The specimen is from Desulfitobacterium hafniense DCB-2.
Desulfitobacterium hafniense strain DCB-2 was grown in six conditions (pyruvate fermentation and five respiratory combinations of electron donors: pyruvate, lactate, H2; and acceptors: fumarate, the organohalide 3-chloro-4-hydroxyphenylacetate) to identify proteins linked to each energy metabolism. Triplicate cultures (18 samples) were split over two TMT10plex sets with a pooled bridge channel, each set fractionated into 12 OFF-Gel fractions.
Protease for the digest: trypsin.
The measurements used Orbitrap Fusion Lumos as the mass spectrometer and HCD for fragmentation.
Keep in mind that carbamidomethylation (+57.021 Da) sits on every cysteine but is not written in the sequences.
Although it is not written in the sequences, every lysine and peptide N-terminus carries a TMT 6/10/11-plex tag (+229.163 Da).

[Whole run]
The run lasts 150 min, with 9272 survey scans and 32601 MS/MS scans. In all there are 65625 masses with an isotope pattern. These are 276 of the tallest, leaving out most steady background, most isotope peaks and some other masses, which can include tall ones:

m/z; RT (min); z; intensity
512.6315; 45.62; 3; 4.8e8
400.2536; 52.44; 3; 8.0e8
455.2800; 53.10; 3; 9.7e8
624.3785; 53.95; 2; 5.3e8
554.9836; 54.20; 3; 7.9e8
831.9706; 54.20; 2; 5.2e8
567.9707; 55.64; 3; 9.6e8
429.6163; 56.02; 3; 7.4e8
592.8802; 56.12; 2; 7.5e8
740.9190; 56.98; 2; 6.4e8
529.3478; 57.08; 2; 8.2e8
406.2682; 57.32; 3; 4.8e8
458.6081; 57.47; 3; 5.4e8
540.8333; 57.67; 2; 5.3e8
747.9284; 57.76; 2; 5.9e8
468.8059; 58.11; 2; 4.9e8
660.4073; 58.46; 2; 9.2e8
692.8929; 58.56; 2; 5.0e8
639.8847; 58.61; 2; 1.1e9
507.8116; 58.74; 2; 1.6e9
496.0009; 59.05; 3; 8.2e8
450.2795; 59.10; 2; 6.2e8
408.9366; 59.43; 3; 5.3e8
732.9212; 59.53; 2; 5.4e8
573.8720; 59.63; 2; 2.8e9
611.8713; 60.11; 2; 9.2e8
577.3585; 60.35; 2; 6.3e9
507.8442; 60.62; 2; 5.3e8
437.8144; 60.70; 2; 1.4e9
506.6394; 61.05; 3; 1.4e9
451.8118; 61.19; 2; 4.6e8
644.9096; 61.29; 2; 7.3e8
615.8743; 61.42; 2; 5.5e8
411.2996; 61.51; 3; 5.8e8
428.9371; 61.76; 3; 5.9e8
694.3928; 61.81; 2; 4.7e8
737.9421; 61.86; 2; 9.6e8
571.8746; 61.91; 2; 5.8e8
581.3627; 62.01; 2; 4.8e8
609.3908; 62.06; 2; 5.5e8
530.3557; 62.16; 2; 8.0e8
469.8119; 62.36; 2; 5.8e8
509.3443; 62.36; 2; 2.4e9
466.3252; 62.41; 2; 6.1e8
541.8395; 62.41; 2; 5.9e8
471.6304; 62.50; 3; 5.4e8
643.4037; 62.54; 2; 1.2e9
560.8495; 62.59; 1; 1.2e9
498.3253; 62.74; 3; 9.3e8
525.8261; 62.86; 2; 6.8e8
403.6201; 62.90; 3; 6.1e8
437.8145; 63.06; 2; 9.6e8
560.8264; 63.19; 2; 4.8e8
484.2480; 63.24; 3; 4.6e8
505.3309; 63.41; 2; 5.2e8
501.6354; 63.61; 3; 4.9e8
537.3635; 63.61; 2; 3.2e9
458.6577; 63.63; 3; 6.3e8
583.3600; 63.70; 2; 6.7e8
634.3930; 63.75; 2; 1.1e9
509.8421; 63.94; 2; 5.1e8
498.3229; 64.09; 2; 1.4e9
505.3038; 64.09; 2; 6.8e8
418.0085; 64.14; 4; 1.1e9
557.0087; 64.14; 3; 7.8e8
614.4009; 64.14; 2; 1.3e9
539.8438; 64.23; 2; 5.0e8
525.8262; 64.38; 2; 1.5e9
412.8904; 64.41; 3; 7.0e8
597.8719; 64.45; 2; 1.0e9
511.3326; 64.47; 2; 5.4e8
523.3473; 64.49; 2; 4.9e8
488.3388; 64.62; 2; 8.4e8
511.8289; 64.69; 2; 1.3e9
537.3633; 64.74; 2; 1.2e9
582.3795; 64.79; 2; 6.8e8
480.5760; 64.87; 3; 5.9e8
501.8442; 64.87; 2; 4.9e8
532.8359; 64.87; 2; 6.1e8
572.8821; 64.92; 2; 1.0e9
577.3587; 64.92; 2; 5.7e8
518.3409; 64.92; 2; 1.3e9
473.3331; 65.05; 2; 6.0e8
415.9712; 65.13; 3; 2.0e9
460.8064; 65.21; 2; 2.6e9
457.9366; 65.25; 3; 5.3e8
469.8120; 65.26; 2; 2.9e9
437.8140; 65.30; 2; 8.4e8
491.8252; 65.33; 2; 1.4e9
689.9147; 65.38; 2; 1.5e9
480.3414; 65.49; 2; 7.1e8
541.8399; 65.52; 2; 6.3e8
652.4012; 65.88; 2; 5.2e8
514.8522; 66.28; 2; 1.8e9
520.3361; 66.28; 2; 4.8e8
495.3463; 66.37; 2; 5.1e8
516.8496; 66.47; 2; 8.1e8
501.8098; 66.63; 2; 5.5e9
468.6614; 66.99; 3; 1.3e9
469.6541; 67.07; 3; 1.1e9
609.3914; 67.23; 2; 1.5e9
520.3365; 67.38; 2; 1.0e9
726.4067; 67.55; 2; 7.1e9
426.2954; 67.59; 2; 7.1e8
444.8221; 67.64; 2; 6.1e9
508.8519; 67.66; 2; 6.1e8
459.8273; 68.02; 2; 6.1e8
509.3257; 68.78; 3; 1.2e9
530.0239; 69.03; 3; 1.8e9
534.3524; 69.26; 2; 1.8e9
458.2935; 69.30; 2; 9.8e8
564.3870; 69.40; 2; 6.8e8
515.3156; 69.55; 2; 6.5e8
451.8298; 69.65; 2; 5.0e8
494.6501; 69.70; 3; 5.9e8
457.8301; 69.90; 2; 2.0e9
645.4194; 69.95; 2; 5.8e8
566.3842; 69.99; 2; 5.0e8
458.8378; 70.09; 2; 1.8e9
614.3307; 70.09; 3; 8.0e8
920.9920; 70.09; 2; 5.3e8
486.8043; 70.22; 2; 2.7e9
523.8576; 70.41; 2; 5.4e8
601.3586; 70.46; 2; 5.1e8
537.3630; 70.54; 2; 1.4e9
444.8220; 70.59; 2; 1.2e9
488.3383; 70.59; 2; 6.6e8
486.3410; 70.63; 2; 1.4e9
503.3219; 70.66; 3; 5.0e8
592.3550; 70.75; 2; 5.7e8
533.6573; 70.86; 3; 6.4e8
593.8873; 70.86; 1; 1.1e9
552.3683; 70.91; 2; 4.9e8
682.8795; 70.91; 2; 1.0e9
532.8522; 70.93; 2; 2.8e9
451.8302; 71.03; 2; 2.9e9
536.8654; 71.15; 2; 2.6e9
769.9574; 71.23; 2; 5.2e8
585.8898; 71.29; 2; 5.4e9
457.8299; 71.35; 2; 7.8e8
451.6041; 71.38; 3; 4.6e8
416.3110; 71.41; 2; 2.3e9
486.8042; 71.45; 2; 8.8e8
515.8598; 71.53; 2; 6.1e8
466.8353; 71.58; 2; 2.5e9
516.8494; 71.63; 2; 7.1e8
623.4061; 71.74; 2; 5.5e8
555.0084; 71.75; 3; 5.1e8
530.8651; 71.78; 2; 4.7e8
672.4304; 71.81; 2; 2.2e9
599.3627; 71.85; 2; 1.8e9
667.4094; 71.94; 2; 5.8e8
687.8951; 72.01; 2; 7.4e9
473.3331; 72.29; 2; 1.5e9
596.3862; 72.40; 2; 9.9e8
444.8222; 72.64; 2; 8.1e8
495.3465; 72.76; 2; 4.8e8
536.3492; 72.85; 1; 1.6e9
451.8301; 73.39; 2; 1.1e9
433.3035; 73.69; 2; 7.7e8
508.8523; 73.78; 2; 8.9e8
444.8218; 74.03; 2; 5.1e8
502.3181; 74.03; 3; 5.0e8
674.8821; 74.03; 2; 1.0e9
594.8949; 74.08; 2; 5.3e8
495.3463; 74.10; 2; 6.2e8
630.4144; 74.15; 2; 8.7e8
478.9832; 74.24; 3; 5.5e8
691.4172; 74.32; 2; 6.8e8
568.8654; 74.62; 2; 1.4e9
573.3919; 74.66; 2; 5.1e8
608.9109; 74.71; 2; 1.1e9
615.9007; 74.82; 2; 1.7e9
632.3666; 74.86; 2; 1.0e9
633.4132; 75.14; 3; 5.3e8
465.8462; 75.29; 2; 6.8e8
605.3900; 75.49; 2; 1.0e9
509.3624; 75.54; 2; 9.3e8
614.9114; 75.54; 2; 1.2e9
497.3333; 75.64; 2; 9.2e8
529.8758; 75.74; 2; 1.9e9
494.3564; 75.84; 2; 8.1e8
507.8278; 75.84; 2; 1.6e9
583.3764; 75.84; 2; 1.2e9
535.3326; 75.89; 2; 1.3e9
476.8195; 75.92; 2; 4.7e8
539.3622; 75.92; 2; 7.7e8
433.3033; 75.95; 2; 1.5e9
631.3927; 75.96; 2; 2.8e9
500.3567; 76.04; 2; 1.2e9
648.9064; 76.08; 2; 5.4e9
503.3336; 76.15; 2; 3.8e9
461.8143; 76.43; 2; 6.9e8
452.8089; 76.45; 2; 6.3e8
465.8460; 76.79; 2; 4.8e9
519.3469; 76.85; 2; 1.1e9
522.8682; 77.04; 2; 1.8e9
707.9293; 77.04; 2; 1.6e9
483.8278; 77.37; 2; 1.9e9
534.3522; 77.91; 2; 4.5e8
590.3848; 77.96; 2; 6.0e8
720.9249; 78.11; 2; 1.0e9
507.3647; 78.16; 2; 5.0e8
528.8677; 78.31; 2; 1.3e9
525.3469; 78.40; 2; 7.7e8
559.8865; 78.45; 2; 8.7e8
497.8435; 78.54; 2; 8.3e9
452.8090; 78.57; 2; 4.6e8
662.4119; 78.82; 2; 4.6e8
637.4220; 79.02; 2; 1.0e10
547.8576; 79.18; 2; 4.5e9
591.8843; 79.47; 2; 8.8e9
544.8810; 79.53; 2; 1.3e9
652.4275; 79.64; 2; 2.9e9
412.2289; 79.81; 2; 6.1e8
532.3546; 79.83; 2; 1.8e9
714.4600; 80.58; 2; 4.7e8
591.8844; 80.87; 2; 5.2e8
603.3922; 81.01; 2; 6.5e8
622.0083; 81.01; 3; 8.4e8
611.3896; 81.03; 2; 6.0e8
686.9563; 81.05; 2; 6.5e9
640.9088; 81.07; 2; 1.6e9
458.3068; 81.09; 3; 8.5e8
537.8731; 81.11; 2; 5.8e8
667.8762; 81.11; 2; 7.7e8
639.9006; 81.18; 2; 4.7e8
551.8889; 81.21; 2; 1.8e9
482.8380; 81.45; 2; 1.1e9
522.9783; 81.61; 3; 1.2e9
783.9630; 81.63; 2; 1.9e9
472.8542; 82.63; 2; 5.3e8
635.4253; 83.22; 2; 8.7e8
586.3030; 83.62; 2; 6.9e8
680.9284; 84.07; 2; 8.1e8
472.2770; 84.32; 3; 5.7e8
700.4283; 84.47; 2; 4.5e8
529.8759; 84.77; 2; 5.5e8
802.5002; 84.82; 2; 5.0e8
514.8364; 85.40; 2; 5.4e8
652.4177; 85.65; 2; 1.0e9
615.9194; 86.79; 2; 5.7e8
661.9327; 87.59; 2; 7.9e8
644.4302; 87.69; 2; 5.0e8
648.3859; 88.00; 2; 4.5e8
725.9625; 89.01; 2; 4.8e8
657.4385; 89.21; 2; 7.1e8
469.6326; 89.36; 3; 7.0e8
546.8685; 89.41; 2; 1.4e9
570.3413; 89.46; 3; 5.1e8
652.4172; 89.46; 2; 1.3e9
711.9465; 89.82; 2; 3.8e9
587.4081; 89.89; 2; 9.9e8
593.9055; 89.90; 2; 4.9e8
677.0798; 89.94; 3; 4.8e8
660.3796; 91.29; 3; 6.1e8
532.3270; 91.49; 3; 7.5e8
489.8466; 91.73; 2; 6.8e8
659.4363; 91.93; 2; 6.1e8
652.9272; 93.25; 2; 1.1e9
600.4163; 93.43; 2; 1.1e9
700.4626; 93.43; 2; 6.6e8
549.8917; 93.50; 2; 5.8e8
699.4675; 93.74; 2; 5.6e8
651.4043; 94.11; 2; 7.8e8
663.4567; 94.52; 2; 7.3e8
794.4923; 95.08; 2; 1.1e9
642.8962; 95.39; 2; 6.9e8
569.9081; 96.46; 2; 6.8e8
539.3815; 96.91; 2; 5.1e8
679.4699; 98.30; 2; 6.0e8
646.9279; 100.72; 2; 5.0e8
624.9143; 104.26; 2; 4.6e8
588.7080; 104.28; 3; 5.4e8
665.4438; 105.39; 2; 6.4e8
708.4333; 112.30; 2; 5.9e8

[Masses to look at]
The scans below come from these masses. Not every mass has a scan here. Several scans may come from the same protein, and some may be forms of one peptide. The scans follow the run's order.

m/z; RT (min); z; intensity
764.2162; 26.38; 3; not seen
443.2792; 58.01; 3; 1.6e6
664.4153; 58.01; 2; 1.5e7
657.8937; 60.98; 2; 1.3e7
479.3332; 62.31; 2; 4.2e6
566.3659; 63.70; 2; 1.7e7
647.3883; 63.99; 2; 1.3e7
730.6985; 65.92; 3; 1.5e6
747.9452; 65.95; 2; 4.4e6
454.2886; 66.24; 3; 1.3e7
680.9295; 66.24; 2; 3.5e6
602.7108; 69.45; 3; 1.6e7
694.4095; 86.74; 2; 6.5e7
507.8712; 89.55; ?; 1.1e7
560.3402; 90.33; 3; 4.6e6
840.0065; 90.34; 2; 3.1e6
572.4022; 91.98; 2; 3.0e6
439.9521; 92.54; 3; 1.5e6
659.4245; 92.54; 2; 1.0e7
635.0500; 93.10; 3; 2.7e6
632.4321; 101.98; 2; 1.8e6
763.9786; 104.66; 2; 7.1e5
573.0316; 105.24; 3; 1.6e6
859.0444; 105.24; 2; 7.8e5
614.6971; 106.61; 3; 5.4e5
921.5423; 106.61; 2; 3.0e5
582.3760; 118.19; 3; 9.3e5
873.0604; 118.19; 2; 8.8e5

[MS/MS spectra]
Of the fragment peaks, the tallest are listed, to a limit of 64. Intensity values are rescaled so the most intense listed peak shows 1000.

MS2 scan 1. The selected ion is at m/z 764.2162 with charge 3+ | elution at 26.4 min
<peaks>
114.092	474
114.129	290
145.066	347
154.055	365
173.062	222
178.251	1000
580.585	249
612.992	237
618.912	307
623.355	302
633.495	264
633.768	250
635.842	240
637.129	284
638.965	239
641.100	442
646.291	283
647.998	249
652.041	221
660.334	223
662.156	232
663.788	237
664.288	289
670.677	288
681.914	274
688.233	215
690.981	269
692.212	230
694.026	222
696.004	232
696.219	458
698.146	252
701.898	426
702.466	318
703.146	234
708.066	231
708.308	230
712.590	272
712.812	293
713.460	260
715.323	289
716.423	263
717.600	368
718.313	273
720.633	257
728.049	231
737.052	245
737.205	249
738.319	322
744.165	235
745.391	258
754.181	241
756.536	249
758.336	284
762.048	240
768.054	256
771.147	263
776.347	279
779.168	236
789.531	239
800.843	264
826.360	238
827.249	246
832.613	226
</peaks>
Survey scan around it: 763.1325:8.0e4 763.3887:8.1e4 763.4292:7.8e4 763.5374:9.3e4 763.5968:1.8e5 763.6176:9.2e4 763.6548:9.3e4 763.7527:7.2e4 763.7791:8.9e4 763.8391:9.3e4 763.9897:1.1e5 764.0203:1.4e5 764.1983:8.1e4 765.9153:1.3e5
Peak labels: none
Best candidate: unassigned

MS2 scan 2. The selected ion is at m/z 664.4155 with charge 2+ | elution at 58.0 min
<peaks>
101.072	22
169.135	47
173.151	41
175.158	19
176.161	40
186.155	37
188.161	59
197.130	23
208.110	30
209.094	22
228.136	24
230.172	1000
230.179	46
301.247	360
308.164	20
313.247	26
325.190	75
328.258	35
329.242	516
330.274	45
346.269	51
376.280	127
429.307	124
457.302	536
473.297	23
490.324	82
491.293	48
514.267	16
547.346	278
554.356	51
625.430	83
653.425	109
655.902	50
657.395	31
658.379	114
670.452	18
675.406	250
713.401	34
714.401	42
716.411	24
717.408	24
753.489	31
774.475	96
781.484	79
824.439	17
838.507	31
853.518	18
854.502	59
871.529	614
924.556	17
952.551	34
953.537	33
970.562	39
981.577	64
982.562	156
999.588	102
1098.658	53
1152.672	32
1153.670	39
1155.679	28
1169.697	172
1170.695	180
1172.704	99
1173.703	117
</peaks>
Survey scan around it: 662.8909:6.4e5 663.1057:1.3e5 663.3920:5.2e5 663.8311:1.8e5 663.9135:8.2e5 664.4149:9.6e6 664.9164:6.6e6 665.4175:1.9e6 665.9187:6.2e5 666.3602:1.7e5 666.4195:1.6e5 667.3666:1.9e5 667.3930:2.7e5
Peak labels:
- y1 +K, 376.280
- y2 +N, 490.324
- y3 +G, 547.346
- y4 +Q, 675.406
- y5 +V, 774.475
- y6 +P, 871.529
- y7 +Q, 999.588
- b1 +V, 329.242
- b2 +Q, 457.302
- b3 +P, 554.356
- b4 +V, 653.425
- b5 +Q, 781.484
- b6 +G, 838.507
- b7 +N, 952.551
- y2-NH3, 473.297
- y4-H2O, 657.395
- y4-NH3, 658.379
- y6-NH3, 854.502
- y7-NH3, 982.562
- a1, 301.247
- a2, 429.307
- a4, 625.430
- a5, 753.489
- a7, 924.556
- precursor-NH3^2, 655.902
- internal PV-CO, 169.135
- internal PV, 197.130
- internal VQ, 228.136
- internal QPV, 325.190
- Q immonium, 101.072
- tag ion, 230.172
Best candidate: VQPVQGNK (99%)
Source protein: Sigma54 specific transcriptional regulator, Fis family (Dhaf_4608, B8FXK8)

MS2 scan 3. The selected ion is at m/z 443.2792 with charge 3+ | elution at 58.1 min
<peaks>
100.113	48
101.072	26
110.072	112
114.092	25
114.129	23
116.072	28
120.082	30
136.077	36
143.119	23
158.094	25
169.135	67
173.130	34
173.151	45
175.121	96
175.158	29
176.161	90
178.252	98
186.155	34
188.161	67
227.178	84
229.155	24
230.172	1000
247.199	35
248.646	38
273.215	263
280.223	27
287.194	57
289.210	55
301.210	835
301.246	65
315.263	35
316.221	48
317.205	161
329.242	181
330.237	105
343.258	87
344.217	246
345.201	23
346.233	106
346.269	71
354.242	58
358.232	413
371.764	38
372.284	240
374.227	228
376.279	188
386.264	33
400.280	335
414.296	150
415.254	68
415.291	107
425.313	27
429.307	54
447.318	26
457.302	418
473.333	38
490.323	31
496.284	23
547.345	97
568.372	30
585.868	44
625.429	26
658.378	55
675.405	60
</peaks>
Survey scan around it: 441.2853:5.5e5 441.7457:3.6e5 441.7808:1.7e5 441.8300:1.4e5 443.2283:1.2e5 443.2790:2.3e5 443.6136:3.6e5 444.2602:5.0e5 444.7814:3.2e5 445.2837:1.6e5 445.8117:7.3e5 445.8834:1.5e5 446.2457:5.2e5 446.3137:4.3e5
Same neutral mass as scan 2, in a different charge state and at about the same time. The peaks in common include that scan's b1, b2, y1, y2, y3 and y4.
Peak labels:
- y1 +K, 376.279
- y2 +N, 490.323
- y3 +G, 547.345
- y4 +Q, 675.405
- b1 +V, 329.242
- b2 +Q, 457.302
- y4-NH3, 658.378
- a1, 301.246
- a2, 429.307
- Q immonium, 101.072
- tag ion, 230.172
Best candidate: VQPVQGNK (99%)
Source protein: Sigma54 specific transcriptional regulator, Fis family (Dhaf_4608, B8FXK8)

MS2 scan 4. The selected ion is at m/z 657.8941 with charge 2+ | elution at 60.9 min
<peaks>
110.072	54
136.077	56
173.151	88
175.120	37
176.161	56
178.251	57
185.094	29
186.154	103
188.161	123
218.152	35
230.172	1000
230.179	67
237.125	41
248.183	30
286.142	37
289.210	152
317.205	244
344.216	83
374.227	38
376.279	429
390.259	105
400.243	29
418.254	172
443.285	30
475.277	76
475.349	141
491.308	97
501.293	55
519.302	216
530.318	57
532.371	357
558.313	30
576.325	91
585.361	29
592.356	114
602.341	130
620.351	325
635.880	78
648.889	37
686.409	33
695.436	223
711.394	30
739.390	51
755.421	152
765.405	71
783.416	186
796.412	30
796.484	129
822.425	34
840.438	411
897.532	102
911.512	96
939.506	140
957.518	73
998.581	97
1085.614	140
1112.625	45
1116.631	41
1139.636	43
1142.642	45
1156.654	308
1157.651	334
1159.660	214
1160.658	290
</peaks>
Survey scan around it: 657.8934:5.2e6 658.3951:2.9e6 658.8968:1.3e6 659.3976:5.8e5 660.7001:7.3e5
Peak labels:
- y1 +K, 376.279
- y2 +V, 475.349
- y3 +G, 532.371
- y4 +Y, 695.436
- y5 +T, 796.484
- y6 +T, 897.532
- y7 +T, 998.581
- b1 +S, 317.205
- b2 +T, 418.254
- b3 +T, 519.302
- b4 +T, 620.351
- b5 +Y, 783.416
- b6 +G, 840.438
- b7 +V, 939.506
- b2-H2O, 400.243
- b3-H2O, 501.293
- b4-H2O, 602.341
- b5-H2O, 765.405
- b6-H2O, 822.425
- a1, 289.210
- a2, 390.259
- a3, 491.308
- a4, 592.356
- a5, 755.421
- a7, 911.512
- precursor-H2O^2, 648.889
- Y immonium, 136.077
- tag ion, 230.172
Best candidate: STTTYGVK (99%)
Source protein: tRNA (guanine-N(1)-)-methyltransferase C-terminal domain-containing protein (Dhaf_3756, B8FRL2)

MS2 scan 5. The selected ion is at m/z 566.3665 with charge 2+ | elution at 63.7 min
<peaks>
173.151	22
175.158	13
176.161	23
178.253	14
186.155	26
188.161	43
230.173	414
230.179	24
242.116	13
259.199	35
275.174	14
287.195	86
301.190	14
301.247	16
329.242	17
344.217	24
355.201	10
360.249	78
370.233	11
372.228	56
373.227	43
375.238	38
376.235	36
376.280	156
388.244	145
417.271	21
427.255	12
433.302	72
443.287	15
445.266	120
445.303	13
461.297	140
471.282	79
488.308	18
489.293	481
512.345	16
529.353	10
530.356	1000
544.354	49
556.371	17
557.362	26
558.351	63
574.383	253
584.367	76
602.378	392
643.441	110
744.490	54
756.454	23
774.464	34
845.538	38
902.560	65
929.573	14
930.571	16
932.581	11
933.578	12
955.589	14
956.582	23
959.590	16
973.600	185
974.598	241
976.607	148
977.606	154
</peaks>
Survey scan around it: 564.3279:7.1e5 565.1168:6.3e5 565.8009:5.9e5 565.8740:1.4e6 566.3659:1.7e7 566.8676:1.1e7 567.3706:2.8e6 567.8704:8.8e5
Peak labels:
- y1 +K, 376.280
- y2 +G, 433.302
- y3 +P, 530.356
- y4 +L, 643.441
- y5 +T, 744.490
- y6 +T, 845.538
- b1 +G, 287.195
- b2 +T, 388.244
- b3 +T, 489.293
- b4 +L, 602.378
- b6 +PG, 756.454
- y3-H2O, 512.345
- b2-H2O, 370.233
- b3-H2O, 471.282
- b4-H2O, 584.367
- a1, 259.199
- a2, 360.249
- a3, 461.297
- a4, 574.383
- precursor-H2O^2, 557.362
- tag ion, 230.173
Best candidate: GTTLPGK (99%)
Source protein: Lipid II isoglutaminyl synthase (glutamine-hydrolyzing) subunit MurT (murT, B8G283)

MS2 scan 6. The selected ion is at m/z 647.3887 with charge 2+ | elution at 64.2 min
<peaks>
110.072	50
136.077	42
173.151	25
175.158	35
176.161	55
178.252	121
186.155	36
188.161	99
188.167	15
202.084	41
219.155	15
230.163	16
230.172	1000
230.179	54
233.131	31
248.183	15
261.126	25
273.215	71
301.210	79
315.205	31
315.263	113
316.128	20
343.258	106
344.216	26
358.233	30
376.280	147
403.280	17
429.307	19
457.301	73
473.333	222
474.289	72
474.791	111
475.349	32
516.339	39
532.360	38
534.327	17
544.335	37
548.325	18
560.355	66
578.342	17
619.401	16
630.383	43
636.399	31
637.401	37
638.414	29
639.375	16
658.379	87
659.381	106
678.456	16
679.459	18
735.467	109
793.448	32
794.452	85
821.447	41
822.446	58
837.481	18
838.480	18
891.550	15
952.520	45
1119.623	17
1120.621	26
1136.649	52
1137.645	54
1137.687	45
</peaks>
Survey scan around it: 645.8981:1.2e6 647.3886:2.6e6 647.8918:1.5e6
Peak labels:
- y1 +K, 376.280
- y2 +P, 473.333
- y3 +Y, 636.399
- y5 +SN, 837.481
- b1 +I, 343.258
- b2 +N, 457.301
- b3 +S, 544.335
- b4 +N, 658.379
- b5 +Y, 821.447
- a1, 315.263
- a2, 429.307
- a3, 516.339
- a4, 630.383
- a5, 793.448
- internal NSN, 316.128
- Y immonium, 136.077
- tag ion, 230.172
- y5 iso1, 838.480
Best candidate: INSNYPK (98%)
Source protein: Sigma54 specific transcriptional regulator, Fis family (Dhaf_4608, B8FXK8)

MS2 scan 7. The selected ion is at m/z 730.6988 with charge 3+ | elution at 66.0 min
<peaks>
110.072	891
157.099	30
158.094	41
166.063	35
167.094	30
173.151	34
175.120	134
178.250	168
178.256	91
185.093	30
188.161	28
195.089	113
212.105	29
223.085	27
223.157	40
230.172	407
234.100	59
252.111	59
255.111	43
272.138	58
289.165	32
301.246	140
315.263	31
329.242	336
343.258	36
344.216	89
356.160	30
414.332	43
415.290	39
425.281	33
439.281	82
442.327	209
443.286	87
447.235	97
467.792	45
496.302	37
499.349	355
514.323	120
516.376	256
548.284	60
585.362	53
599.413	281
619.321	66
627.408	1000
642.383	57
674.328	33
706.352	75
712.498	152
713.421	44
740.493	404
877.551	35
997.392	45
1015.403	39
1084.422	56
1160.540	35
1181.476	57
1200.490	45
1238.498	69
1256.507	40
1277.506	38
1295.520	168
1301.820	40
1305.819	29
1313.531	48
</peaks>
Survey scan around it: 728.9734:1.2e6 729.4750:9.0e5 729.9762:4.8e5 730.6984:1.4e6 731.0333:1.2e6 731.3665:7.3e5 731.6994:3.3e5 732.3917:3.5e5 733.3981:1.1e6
Peak labels: none
Best candidate: unknown

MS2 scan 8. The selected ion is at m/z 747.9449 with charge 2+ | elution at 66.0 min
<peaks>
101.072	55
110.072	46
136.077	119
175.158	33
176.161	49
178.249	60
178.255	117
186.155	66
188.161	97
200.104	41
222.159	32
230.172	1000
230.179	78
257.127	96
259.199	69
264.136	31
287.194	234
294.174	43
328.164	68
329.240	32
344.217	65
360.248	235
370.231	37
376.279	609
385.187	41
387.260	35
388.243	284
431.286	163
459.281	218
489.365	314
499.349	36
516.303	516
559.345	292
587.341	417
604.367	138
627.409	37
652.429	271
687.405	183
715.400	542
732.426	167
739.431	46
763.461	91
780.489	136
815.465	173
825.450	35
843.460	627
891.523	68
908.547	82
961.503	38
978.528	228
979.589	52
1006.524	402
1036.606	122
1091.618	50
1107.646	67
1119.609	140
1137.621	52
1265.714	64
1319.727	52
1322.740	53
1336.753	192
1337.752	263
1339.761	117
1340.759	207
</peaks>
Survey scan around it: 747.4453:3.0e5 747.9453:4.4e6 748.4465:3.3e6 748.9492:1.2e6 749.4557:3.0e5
Peak labels:
- y1 +K, 376.279
- y2 +I, 489.365
- y3 +Y, 652.429
- y4 +Q, 780.489
- y5 +Q, 908.547
- y6 +A, 979.589
- y7 +G, 1036.606
- y8 +A, 1107.646
- b1 +G, 287.194
- b2 +T, 388.243
- b3 +A, 459.281
- b4 +G, 516.303
- b5 +A, 587.341
- b6 +Q, 715.400
- b7 +Q, 843.460
- b8 +Y, 1006.524
- b9 +I, 1119.609
- y4-NH3, 763.461
- y5-NH3, 891.523
- b2-H2O, 370.231
- b7-H2O, 825.450
- a1, 259.199
- a2, 360.248
- a3, 431.286
- a5, 559.345
- a6, 687.405
- a7, 815.465
- a8, 978.528
- a9, 1091.618
- precursor-NH3^2, 739.431
- internal AQ, 200.104
- internal QQ, 257.127
- internal AQQ, 328.164
- internal GAQQ, 385.187
- Q immonium, 101.072
- Y immonium, 136.077
- tag ion, 230.172
Best candidate: GTAGAQQYIK (99%)
Source protein: Mycothiol-dependent maleylpyruvate isomerase metal-binding domain-containing protein (Dhaf_4594, B8FWU7)

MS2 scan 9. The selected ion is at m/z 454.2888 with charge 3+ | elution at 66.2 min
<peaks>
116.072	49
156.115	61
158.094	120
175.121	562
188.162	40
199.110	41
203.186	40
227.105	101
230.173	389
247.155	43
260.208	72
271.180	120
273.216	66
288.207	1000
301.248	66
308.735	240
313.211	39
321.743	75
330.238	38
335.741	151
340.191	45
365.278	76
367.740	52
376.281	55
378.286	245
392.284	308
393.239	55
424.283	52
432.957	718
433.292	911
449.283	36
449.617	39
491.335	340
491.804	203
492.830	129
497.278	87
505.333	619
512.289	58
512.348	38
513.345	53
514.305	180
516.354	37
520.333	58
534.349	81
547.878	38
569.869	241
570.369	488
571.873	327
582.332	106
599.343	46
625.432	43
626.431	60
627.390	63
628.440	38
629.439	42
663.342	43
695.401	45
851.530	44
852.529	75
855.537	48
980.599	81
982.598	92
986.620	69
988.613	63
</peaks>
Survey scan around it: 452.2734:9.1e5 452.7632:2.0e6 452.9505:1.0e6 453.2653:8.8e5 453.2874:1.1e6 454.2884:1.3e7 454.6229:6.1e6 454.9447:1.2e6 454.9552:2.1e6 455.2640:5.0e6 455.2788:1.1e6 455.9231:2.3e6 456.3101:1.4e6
Peak labels:
- y1 +R, 175.121
- y2 +L, 288.207
- y4 +PE, 514.305
- y5 +I, 627.390
- y6^2 +K, 492.830
- b2^2 +M(ox)K, 367.740
- b3^2 +I, 424.283
- y1-NH3, 158.094
- y2-NH3, 271.180
- y4-NH3, 497.278
- precursor-CH4SO^3, 432.957
- internal IPE, 340.191
- tag ion, 230.173
- precursor-CH4SO^3 iso1, 433.292
Best candidate: M(ox)KIPELR (99%)
Source protein: Probable nitronate monooxygenase (Dhaf_3815, B8FRS1)

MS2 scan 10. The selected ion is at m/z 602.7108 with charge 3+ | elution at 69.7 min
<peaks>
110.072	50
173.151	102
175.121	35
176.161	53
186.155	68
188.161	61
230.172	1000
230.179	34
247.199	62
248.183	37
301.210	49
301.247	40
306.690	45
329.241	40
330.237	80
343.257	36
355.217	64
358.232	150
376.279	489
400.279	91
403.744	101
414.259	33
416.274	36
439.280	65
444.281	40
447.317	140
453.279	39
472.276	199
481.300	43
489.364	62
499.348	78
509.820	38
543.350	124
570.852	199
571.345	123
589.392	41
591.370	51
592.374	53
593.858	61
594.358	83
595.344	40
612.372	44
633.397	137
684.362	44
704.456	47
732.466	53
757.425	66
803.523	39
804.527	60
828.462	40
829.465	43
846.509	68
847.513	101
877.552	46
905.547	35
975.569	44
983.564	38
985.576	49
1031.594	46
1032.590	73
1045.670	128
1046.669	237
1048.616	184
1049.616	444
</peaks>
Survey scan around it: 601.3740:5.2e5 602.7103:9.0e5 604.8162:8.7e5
Peak labels:
- y1 +K, 376.279
- y3 +NV, 589.392
- b3 +RPE, 612.372
- b3^2, 306.690
- b4^2 +P, 355.217
- b5^2 +P, 403.744
- b6 +V, 905.547
- b6^2, 453.279
- b7^2 +L, 509.820
- b3-H2O, 594.358
- b3-NH3, 595.344
- a6, 877.552
- tag ion, 230.172
Best candidate: RPEPPVLAQNVK (99%)
Source protein: Lipid II isoglutaminyl synthase (glutamine-hydrolyzing) subunit MurT (murT, B8G283)

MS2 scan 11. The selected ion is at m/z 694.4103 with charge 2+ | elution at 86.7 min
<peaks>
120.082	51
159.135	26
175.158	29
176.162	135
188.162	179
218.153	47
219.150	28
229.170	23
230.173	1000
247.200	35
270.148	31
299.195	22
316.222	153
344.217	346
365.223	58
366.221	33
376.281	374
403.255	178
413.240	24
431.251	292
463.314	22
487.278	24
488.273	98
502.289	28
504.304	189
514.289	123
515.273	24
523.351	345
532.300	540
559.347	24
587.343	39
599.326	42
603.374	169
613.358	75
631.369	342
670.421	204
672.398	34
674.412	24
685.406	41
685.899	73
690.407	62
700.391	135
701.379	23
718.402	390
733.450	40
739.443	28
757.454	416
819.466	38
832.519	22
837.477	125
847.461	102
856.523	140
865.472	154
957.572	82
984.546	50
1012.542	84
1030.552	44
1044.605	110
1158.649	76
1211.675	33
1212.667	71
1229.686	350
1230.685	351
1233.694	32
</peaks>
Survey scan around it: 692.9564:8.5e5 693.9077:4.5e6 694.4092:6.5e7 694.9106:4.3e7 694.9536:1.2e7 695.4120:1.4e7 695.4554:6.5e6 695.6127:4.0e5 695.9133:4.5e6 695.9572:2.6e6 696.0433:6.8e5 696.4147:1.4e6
Peak labels:
- y1 +K, 376.281
- y2 +F, 523.351
- y3 +F, 670.421
- y4 +S, 757.454
- y5 +V, 856.523
- y6 +T, 957.572
- y7 +S, 1044.605
- b1 +N, 344.217
- b2 +S, 431.251
- b3 +T, 532.300
- b4 +V, 631.369
- b5 +S, 718.402
- b6 +F, 865.472
- b7 +F, 1012.542
- y4-H2O, 739.443
- b2-H2O, 413.240
- b3-H2O, 514.289
- b3-NH3, 515.273
- b4-H2O, 613.358
- b5-H2O, 700.391
- b5-NH3, 701.379
- b6-H2O, 847.461
- a1, 316.222
- a2, 403.255
- a3, 504.304
- a4, 603.374
- a5, 690.407
- a6, 837.477
- a7, 984.546
- precursor-H2O^2, 685.406
- precursor-NH3^2, 685.899
- F immonium, 120.082
- tag ion, 230.173
Best candidate: NSTVSFFK (99%)
Source protein: Transcriptional regulator, Crp/Fnr family (Dhaf_0714, B8FVZ2)

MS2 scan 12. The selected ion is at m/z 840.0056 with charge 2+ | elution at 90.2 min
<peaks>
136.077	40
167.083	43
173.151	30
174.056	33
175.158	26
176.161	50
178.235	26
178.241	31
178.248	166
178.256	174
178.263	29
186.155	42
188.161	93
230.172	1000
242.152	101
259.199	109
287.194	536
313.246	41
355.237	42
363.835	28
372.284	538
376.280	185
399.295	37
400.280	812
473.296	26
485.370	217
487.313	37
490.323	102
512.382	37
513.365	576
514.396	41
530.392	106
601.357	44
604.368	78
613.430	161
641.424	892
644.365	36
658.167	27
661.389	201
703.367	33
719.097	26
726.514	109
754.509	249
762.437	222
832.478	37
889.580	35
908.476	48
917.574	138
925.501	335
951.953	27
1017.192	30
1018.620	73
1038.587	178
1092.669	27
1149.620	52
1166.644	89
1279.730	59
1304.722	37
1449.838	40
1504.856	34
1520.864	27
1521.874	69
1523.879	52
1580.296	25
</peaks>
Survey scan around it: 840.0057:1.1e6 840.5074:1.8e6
Peak labels:
- y1 +K, 376.280
- y2 +N, 490.323
- y3 +N, 604.368
- y4 +G, 661.389
- y5 +T, 762.437
- y6 +Y, 925.501
- y7 +I, 1038.587
- y8 +Q, 1166.644
- y9 +I, 1279.730
- b1 +G, 287.194
- b2 +L, 400.280
- b3 +I, 513.365
- b4 +Q, 641.424
- b5 +I, 754.509
- b6 +Y, 917.574
- b7 +T, 1018.620
- y2-NH3, 473.296
- y4-NH3, 644.365
- y6-NH3, 908.476
- y8-NH3, 1149.620
- a1, 259.199
- a2, 372.284
- a3, 485.370
- a4, 613.430
- a5, 726.514
- a6, 889.580
- internal IQ, 242.152
- internal LIQ, 355.237
- Y immonium, 136.077
- tag ion, 230.172
Best candidate: GLIQIYTGNNK (99%)
Source protein: Cob(I)alamin adenosyltransferase (Dhaf_3008, B8FYV8)

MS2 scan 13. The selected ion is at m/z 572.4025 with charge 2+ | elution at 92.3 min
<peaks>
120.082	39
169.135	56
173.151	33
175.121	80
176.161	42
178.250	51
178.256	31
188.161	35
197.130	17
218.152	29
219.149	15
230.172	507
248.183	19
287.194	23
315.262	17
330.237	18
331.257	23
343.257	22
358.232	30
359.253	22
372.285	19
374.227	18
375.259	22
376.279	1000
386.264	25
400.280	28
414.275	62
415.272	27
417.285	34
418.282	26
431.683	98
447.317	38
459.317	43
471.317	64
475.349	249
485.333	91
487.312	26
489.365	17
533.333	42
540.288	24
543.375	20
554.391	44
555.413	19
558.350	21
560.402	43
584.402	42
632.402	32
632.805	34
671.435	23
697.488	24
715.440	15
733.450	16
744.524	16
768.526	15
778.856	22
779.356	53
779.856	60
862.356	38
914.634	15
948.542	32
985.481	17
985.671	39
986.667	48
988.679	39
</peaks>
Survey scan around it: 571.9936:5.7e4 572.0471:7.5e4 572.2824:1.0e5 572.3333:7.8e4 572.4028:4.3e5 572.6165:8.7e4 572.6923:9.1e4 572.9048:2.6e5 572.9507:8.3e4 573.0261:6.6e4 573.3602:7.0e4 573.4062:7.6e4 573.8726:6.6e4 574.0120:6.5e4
Peak labels:
- y1 +K, 376.279
- y2 +A, 447.317
- y3 +L, 560.402
- y5 +AI, 744.524
- b1 +G, 287.194
- b2 +L, 400.280
- b3 +A, 471.317
- b4 +I, 584.402
- b5 +L, 697.488
- b6 +A, 768.526
- y1-NH3, 359.253
- y3-NH3, 543.375
- a2, 372.285
- tag ion, 230.172
Best candidate: GLAILAK (60%) or LGALAIK (10%) or something unlisted (30%)
More than one sequence is compatible with the scan.
Source protein: Transcriptional regulator, GntR family (Dhaf_3880, B8FSA8), if the peptide is right
Probably mixed in: GVFVTTNPVPVK/3 at m/z 572.69, with b2 386.264, y2 475.349, b3 533.333, b4 632.402, b5 733.450, b7 948.542

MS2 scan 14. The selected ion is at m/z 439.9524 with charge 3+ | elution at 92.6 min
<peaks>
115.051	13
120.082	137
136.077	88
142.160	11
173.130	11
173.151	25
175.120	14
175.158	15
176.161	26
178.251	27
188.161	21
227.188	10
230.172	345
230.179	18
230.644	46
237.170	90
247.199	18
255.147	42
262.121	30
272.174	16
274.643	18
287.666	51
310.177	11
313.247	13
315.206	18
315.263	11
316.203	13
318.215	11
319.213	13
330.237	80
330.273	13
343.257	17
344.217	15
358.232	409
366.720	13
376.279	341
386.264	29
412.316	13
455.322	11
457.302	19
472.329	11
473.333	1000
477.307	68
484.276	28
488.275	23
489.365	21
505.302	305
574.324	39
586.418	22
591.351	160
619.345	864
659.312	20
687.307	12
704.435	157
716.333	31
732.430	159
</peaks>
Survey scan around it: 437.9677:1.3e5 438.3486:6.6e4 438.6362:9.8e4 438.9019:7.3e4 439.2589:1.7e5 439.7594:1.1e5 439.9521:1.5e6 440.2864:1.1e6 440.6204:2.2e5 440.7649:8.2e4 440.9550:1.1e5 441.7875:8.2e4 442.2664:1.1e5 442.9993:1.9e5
Peak labels:
- y1 +K, 376.279
- y2 +P, 473.333
- y2^2, 237.170
- y3 +L, 586.418
- b1 +Q, 358.232
- b2 +F, 505.302
- b3 +N, 619.345
- b4 +I, 732.430
- y2-H2O, 455.322
- b2-NH3, 488.275
- a1, 330.237
- a2, 477.307
- a3, 591.351
- a4, 704.435
- internal FN, 262.121
- F immonium, 120.082
- tag ion, 230.172
Best candidate: QFNILPK (99%)
Source protein: Sigma54 specific transcriptional regulator, Fis family (Dhaf_4608, B8FXK8)

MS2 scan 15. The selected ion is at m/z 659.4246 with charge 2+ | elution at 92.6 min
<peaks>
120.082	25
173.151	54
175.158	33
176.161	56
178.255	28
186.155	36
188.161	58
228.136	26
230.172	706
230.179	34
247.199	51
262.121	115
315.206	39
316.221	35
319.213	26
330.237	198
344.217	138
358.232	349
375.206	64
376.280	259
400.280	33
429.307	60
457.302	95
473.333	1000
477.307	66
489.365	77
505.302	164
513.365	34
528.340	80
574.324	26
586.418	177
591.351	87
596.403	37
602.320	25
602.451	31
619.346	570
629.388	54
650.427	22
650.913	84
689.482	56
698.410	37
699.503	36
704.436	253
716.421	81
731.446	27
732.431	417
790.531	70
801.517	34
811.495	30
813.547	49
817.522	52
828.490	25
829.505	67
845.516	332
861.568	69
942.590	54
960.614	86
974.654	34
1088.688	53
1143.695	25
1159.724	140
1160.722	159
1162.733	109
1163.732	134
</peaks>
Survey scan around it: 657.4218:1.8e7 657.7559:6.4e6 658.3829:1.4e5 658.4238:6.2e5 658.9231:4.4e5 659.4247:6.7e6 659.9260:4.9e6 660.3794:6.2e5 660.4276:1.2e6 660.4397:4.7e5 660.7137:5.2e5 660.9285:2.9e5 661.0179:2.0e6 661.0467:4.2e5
The same neutral mass as scan 14, at another charge and at about the same time. Shared peaks include scan 14's b1, b2, b3, b4, y1, y2 and y3.
Peak labels:
- y1 +K, 376.280
- y2 +P, 473.333
- y3 +L, 586.418
- y4 +I, 699.503
- y5 +N, 813.547
- y6 +F, 960.614
- b1 +Q, 358.232
- b2 +F, 505.302
- b3 +N, 619.346
- b4 +I, 732.431
- b5 +L, 845.516
- b3-NH3, 602.320
- b5-NH3, 828.490
- a1, 330.237
- a2, 477.307
- a3, 591.351
- a4, 704.436
- a5, 817.522
- precursor-NH3^2, 650.913
- internal NI, 228.136
- internal FN, 262.121
- internal FNI, 375.206
- F immonium, 120.082
- tag ion, 230.172
Best candidate: QFNILPK (99%)
Source protein: Sigma54 specific transcriptional regulator, Fis family (Dhaf_4608, B8FXK8)

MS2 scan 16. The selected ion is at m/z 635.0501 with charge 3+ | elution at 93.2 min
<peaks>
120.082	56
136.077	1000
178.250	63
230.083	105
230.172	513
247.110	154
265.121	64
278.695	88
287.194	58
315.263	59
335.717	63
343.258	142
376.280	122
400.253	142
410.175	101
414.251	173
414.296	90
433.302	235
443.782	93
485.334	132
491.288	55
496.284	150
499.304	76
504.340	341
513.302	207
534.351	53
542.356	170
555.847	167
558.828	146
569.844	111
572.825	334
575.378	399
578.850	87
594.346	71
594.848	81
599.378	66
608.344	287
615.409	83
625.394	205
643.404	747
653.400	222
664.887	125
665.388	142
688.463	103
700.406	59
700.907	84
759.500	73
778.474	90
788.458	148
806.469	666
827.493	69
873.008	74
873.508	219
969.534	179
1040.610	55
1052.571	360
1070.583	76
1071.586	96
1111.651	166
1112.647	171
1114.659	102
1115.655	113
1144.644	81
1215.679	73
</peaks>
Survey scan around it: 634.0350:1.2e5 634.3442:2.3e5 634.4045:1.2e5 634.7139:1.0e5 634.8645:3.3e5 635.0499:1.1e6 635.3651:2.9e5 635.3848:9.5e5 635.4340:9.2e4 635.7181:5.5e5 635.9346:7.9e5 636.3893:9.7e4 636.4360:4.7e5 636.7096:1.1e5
Peak labels:
- y1 +K, 376.280
- y2 +G, 433.302
- y3 +A, 504.340
- y4 +A, 575.378
- y5 +L, 688.463
- y6 +A, 759.500
- b1 +G, 287.194
- b3^2 +IR, 278.695
- b4^2 +N, 335.717
- b8, 1144.644
- b8^2, 572.825
- b9 +A, 1215.679
- b9^2, 608.344
- b10^2 +L, 664.887
- b11^2 +A, 700.406
- b4-NH3, 653.400
- F immonium, 120.082
- tag ion, 230.172
- b10^2 iso1, 665.388
- b11^2 iso1, 700.907
Best candidate: GIRNPFTEALAAGK (99%)
Source protein: Probable nitronate monooxygenase (Dhaf_3815, B8FRS1)

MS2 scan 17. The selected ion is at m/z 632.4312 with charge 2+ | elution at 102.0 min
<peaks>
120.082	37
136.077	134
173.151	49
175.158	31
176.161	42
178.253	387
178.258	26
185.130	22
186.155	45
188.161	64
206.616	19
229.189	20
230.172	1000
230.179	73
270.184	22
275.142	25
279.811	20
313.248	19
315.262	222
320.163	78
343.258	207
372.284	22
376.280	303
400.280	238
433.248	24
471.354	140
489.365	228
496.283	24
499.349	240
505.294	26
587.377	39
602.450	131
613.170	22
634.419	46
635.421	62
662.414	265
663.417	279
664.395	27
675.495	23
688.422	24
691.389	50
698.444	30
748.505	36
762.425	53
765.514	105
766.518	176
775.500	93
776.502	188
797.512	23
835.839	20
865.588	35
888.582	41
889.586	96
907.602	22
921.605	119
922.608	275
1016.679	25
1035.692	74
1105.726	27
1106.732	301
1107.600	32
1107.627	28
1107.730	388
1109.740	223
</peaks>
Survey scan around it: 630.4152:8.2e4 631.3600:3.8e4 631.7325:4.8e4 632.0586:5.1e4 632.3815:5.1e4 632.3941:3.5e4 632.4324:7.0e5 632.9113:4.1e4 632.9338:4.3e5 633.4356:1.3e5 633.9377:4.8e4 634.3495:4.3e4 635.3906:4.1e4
Peak labels:
- y1 +K, 376.280
- y2 +L, 489.365
- y3 +I, 602.450
- y4 +Y, 765.514
- y6 +GV, 921.605
- b1 +I, 343.258
- b2 +G, 400.280
- b3 +V, 499.349
- b4 +Y, 662.414
- b5 +I, 775.500
- b6 +L, 888.582
- a1, 315.262
- a2, 372.284
- a3, 471.354
- a4, 634.419
- internal GVY, 320.163
- internal GVYI, 433.248
- Y immonium, 136.077
- tag ion, 230.172
Best candidate: IGVYILK (99%)
Source protein: Polysaccharide biosynthesis protein (Dhaf_4497, B8FWK0)

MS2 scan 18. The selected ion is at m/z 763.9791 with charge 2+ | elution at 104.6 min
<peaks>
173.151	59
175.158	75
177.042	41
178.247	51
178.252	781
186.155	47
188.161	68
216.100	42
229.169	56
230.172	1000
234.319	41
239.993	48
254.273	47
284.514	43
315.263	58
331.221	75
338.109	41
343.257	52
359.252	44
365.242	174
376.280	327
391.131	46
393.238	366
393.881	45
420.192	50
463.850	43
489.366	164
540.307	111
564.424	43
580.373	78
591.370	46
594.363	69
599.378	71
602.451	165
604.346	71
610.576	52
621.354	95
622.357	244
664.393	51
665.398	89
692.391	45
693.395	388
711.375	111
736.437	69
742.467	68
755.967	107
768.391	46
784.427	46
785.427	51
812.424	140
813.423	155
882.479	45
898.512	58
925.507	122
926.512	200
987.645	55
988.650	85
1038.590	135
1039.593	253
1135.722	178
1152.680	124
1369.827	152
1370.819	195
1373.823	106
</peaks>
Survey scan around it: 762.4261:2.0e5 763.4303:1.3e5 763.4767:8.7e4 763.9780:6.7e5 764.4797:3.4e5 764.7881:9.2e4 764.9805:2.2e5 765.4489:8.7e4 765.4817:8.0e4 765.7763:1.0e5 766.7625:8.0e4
Peak labels:
- y1 +K, 376.280
- y2 +L, 489.366
- y3 +L, 602.451
- y7, 987.645
- b1 +Y, 393.238
- b2 +F, 540.307
- b4 +GN, 711.375
- b5 +T, 812.424
- b6 +L, 925.507
- b7 +L, 1038.590
- y1-NH3, 359.252
- a1, 365.242
- a5, 784.427
- internal FGNT, 420.192
- tag ion, 230.172
Best candidate: YFGNTLLLK (95%)
Source protein: Polysaccharide biosynthesis protein (Dhaf_4497, B8FWK0)

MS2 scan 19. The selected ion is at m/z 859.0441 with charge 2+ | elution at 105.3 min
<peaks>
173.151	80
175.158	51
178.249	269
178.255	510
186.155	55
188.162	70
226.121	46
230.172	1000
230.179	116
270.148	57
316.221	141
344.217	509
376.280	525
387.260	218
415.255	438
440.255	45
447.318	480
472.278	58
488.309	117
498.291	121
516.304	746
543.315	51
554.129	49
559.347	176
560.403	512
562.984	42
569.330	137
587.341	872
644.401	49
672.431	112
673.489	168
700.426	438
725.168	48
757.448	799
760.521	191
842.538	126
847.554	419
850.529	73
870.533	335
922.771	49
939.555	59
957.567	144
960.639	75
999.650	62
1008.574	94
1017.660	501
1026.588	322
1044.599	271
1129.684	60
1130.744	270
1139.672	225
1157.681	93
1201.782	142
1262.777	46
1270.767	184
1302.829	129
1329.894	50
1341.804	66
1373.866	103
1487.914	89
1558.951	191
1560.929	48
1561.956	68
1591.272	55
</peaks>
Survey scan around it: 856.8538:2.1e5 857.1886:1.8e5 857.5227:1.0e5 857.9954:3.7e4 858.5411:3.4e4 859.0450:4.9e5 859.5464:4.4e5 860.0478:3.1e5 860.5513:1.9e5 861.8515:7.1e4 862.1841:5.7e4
Peak labels:
- y1 +K, 376.280
- y2 +A, 447.318
- y3 +L, 560.403
- y4 +I, 673.489
- y5 +S, 760.521
- y6 +S, 847.554
- y7 +I, 960.639
- y8 +G, 1017.660
- y9 +L, 1130.744
- y10 +A, 1201.782
- y11 +T, 1302.829
- y12 +A, 1373.866
- b1 +N, 344.217
- b2 +A, 415.255
- b3 +T, 516.304
- b4 +A, 587.341
- b5 +L, 700.426
- b6 +G, 757.448
- b7 +I, 870.533
- b8 +S, 957.567
- b9 +S, 1044.599
- b10 +I, 1157.681
- b11 +L, 1270.767
- b12 +A, 1341.804
- y8-H2O, 999.650
- b3-H2O, 498.291
- b4-H2O, 569.330
- b8-H2O, 939.555
- b9-H2O, 1026.588
- b10-H2O, 1139.672
- a1, 316.221
- a2, 387.260
- a3, 488.309
- a4, 559.347
- a5, 672.431
- a7, 842.538
- a10, 1129.684
- precursor-NH3^2, 850.529
- tag ion, 230.172
Best candidate: NATALGISSILAK (99%)
Source protein: Polysaccharide biosynthesis protein (Dhaf_4497, B8FWK0)

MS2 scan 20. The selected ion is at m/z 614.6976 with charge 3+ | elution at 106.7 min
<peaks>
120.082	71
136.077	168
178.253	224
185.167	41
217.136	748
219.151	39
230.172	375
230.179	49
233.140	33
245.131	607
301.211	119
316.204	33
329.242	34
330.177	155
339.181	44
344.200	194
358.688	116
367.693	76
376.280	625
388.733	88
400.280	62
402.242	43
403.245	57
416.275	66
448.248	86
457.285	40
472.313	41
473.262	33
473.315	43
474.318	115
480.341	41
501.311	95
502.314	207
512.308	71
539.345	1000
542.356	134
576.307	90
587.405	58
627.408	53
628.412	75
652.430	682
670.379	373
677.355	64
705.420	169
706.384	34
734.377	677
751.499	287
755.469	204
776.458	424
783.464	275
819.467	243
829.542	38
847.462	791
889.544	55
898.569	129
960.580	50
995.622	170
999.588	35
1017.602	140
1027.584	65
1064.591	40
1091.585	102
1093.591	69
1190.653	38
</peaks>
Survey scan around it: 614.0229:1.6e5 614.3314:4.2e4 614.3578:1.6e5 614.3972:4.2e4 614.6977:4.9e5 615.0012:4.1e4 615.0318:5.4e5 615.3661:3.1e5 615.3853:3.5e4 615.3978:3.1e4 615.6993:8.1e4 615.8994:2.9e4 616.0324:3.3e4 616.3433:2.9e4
Peak labels:
- y1 +K, 376.280
- y2 +Y, 539.345
- y3 +L, 652.430
- y4 +V, 751.499
- y5 +F, 898.569
- y6 +P, 995.622
- b1 +A, 301.211
- b2 +M(ox), 448.248
- b3 +Q, 576.307
- b4 +T, 677.355
- b5 +G, 734.377
- b6 +L, 847.462
- b8 +PF, 1091.585
- b9 +V, 1190.653
- b3-CH4SO, 512.308
- b5-CH4SO, 670.379
- b6-CH4SO, 783.464
- b8-CH4SO, 1027.584
- a5, 706.384
- a6, 819.467
- internal PF-CO, 217.136
- internal PF, 245.131
- internal PFV, 344.200
- internal LPFV, 457.285
- F immonium, 120.082
- Y immonium, 136.077
- tag ion, 230.172
Best candidate: AM(ox)QTGLPFVLYK (99%)
Source protein: Riboflavin biosynthesis protein RibD (Dhaf_2808, B8FXB3)

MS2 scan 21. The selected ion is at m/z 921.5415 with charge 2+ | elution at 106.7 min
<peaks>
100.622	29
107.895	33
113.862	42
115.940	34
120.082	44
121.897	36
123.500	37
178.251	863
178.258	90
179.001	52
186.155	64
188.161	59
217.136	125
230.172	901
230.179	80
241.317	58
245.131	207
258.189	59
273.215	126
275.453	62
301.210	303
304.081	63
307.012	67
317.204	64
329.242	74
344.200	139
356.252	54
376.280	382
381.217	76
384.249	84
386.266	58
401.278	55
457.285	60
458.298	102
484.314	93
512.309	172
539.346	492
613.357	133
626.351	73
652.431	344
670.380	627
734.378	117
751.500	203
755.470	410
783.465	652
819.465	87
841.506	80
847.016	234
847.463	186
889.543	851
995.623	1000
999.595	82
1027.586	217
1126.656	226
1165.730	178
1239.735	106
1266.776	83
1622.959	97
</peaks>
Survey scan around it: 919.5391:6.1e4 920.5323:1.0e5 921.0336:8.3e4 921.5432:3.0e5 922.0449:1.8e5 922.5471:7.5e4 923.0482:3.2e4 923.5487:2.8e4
Same neutral mass as scan 20, at another charge and at about the same time. Shared peaks include that scan's b1, b5, b6, y1, y2, y3, y4 and y6.
Peak labels:
- y1 +K, 376.280
- y2 +Y, 539.346
- y3 +L, 652.431
- y4 +V, 751.500
- y6 +PF, 995.623
- y8 +GL, 1165.730
- y9 +T, 1266.776
- b1 +A, 301.210
- b5, 734.378
- b6 +L, 847.463
- b2-CH4SO, 384.249
- b3-CH4SO, 512.309
- b4-CH4SO, 613.357
- b5-CH4SO, 670.380
- b6-CH4SO, 783.465
- b8-CH4SO, 1027.586
- b9-CH4SO, 1126.656
- b10-CH4SO, 1239.735
- a1, 273.215
- a6, 819.465
- precursor-CH4SO^2, 889.543
- internal PFV, 344.200
- internal LPFV, 457.285
- F immonium, 120.082
- tag ion, 230.172
Best candidate: AM(ox)QTGLPFVLYK (99%)
Source protein: Riboflavin biosynthesis protein RibD (Dhaf_2808, B8FXB3)

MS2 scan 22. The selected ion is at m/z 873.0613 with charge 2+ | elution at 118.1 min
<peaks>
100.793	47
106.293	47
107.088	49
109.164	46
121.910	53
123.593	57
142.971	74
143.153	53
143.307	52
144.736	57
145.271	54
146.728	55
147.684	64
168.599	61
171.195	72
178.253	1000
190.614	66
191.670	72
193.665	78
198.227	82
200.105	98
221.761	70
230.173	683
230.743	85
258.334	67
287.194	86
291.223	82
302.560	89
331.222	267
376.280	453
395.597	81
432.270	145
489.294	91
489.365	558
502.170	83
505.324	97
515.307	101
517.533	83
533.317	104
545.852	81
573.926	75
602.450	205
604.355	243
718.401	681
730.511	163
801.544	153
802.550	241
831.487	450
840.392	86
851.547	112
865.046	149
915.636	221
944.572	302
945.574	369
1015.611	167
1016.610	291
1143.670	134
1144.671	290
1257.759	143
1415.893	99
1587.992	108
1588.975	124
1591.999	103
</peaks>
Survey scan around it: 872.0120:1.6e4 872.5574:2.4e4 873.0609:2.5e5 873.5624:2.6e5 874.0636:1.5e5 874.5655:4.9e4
Peak labels:
- y1 +K, 376.280
- y2 +L, 489.365
- y3 +I, 602.450
- y4 +Q, 730.511
- y5 +A, 801.544
- b1 +T, 331.222
- b2 +T, 432.270
- b3 +T, 533.317
- b4 +A, 604.355
- b5 +N, 718.401
- b6 +L, 831.487
- b7 +L, 944.572
- b8 +A, 1015.611
- b9 +Q, 1143.670
- b3-H2O, 515.307
- a3, 505.324
- internal AQ, 200.105
- tag ion, 230.173
Best candidate: TTTANLLAQILK (99%)
Source protein: Lipid II isoglutaminyl synthase (glutamine-hydrolyzing) subunit MurT (murT, B8G283)

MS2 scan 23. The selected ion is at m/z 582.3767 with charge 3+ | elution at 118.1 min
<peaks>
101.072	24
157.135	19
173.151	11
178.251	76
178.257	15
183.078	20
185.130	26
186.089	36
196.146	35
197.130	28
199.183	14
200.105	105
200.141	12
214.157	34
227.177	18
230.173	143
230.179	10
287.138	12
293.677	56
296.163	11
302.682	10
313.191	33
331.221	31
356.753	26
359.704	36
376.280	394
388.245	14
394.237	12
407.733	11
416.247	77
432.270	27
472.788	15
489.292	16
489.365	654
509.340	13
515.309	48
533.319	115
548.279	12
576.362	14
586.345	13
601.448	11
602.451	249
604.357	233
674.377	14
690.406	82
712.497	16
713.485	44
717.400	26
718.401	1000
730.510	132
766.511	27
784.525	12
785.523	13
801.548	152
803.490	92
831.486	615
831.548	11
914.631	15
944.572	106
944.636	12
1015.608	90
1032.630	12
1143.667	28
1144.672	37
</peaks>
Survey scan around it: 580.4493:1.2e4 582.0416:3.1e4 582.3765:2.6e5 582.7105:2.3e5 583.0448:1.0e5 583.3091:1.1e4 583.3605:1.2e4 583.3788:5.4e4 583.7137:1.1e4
The same neutral mass as scan 22, at another charge and at about the same time. Shared peaks include that scan's b7, b8, b9, y1, y2, y3, y4 and y5.
Peak labels:
- y1 +K, 376.280
- y2 +L, 489.365
- y3 +I, 602.451
- y4 +Q, 730.510
- y5 +A, 801.548
- y6 +L, 914.631
- b1 +T, 331.221
- b2 +T, 432.270
- b3 +T, 533.319
- b4 +A, 604.357
- b5 +N, 718.401
- b6 +L, 831.486
- b7 +L, 944.572
- b8 +A, 1015.608
- b9 +Q, 1143.667
- y4-H2O, 712.497
- y4-NH3, 713.485
- y5-NH3, 784.525
- b3-H2O, 515.309
- b4-H2O, 586.345
- a4, 576.362
- a5, 690.406
- a6, 803.490
- internal LA-CO, 157.135
- internal LA, 185.130
- internal AN, 186.089
- internal LL-CO, 199.183
- internal AQ, 200.105
- internal LL, 227.177
- internal TAN, 287.138
- internal LAQ, 313.191
- Q immonium, 101.072
- tag ion, 230.173
- b9 iso1, 1144.672
Best candidate: TTTANLLAQILK (99%)
Source protein: Lipid II isoglutaminyl synthase (glutamine-hydrolyzing) subunit MurT (murT, B8G283)

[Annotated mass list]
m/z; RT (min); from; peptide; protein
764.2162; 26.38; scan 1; no label; -
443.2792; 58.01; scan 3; VQPVQGNK; Sigma54 specific transcriptional regulator, Fis family (B8FXK8)
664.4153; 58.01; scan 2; VQPVQGNK; Sigma54 specific transcriptional regulator, Fis family (B8FXK8)
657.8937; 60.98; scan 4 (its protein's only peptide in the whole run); STTTYGVK; tRNA (guanine-N(1)-)-methyltransferase C-terminal domain-containing protein (B8FRL2) (rests on one peptide)
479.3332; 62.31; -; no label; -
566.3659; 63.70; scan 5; GTTLPGK; murT
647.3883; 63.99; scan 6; INSNYPK; Sigma54 specific transcriptional regulator, Fis family (B8FXK8)
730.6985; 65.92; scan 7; no label; -
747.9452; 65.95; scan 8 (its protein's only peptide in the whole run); GTAGAQQYIK; Mycothiol-dependent maleylpyruvate isomerase metal-binding domain-containing protein (B8FWU7) (rests on one peptide)
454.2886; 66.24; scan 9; M(ox)KIPELR; Probable nitronate monooxygenase (B8FRS1)
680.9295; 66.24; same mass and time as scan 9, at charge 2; M(ox)KIPELR; Probable nitronate monooxygenase (B8FRS1)
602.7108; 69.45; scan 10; RPEPPVLAQNVK; murT
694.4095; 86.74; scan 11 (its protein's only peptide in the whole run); NSTVSFFK; Transcriptional regulator, Crp/Fnr family (B8FVZ2) (rests on one peptide)
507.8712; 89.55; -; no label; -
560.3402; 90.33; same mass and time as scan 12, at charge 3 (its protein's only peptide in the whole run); GLIQIYTGNNK; Cob(I)alamin adenosyltransferase (B8FYV8) (rests on one peptide)
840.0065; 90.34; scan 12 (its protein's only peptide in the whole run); GLIQIYTGNNK; Cob(I)alamin adenosyltransferase (B8FYV8) (rests on one peptide)
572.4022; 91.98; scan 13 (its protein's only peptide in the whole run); GLAILAK (uncertain); Transcriptional regulator, GntR family (B8FSA8), if the peptide is right (rests on one peptide)
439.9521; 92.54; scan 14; QFNILPK; Sigma54 specific transcriptional regulator, Fis family (B8FXK8)
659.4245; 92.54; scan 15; QFNILPK; Sigma54 specific transcriptional regulator, Fis family (B8FXK8)
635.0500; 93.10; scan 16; GIRNPFTEALAAGK; Probable nitronate monooxygenase (B8FRS1)
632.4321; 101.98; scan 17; IGVYILK; Polysaccharide biosynthesis protein (B8FWK0)
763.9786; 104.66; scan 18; YFGNTLLLK; Polysaccharide biosynthesis protein (B8FWK0)
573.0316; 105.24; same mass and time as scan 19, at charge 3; NATALGISSILAK; Polysaccharide biosynthesis protein (B8FWK0)
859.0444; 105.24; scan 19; NATALGISSILAK; Polysaccharide biosynthesis protein (B8FWK0)
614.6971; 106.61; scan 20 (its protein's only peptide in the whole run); AM(ox)QTGLPFVLYK; Riboflavin biosynthesis protein RibD (B8FXB3) (rests on one peptide)
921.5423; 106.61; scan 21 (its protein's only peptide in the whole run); AM(ox)QTGLPFVLYK; Riboflavin biosynthesis protein RibD (B8FXB3) (rests on one peptide)
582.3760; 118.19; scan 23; TTTANLLAQILK; murT
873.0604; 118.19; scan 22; TTTANLLAQILK; murT

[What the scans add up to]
- Scans 2, 3, 6, 14 and 15: 3 peptides of Sigma54 specific transcriptional regulator, Fis family (Dhaf_4608, B8FXK8). These scans cover residues 471-477, 539-545 and 658-665 of its 666 residues.
- Scans 5, 10, 22 and 23: 3 peptides of Lipid II isoglutaminyl synthase (glutamine-hydrolyzing) subunit MurT (murT, B8G283). These scans cover residues 38-44, 75-86 and 249-260 of its 476 residues.
- Scans 9 and 16: 2 peptides of Probable nitronate monooxygenase (Dhaf_3815, B8FRS1). These scans cover residues 1-7 and 235-248 of its 314 residues.
- Scans 17, 18 and 19: 3 peptides of Polysaccharide biosynthesis protein (Dhaf_4497, B8FWK0). These scans cover residues 9-21, 79-87 and 460-466 of its 472 residues.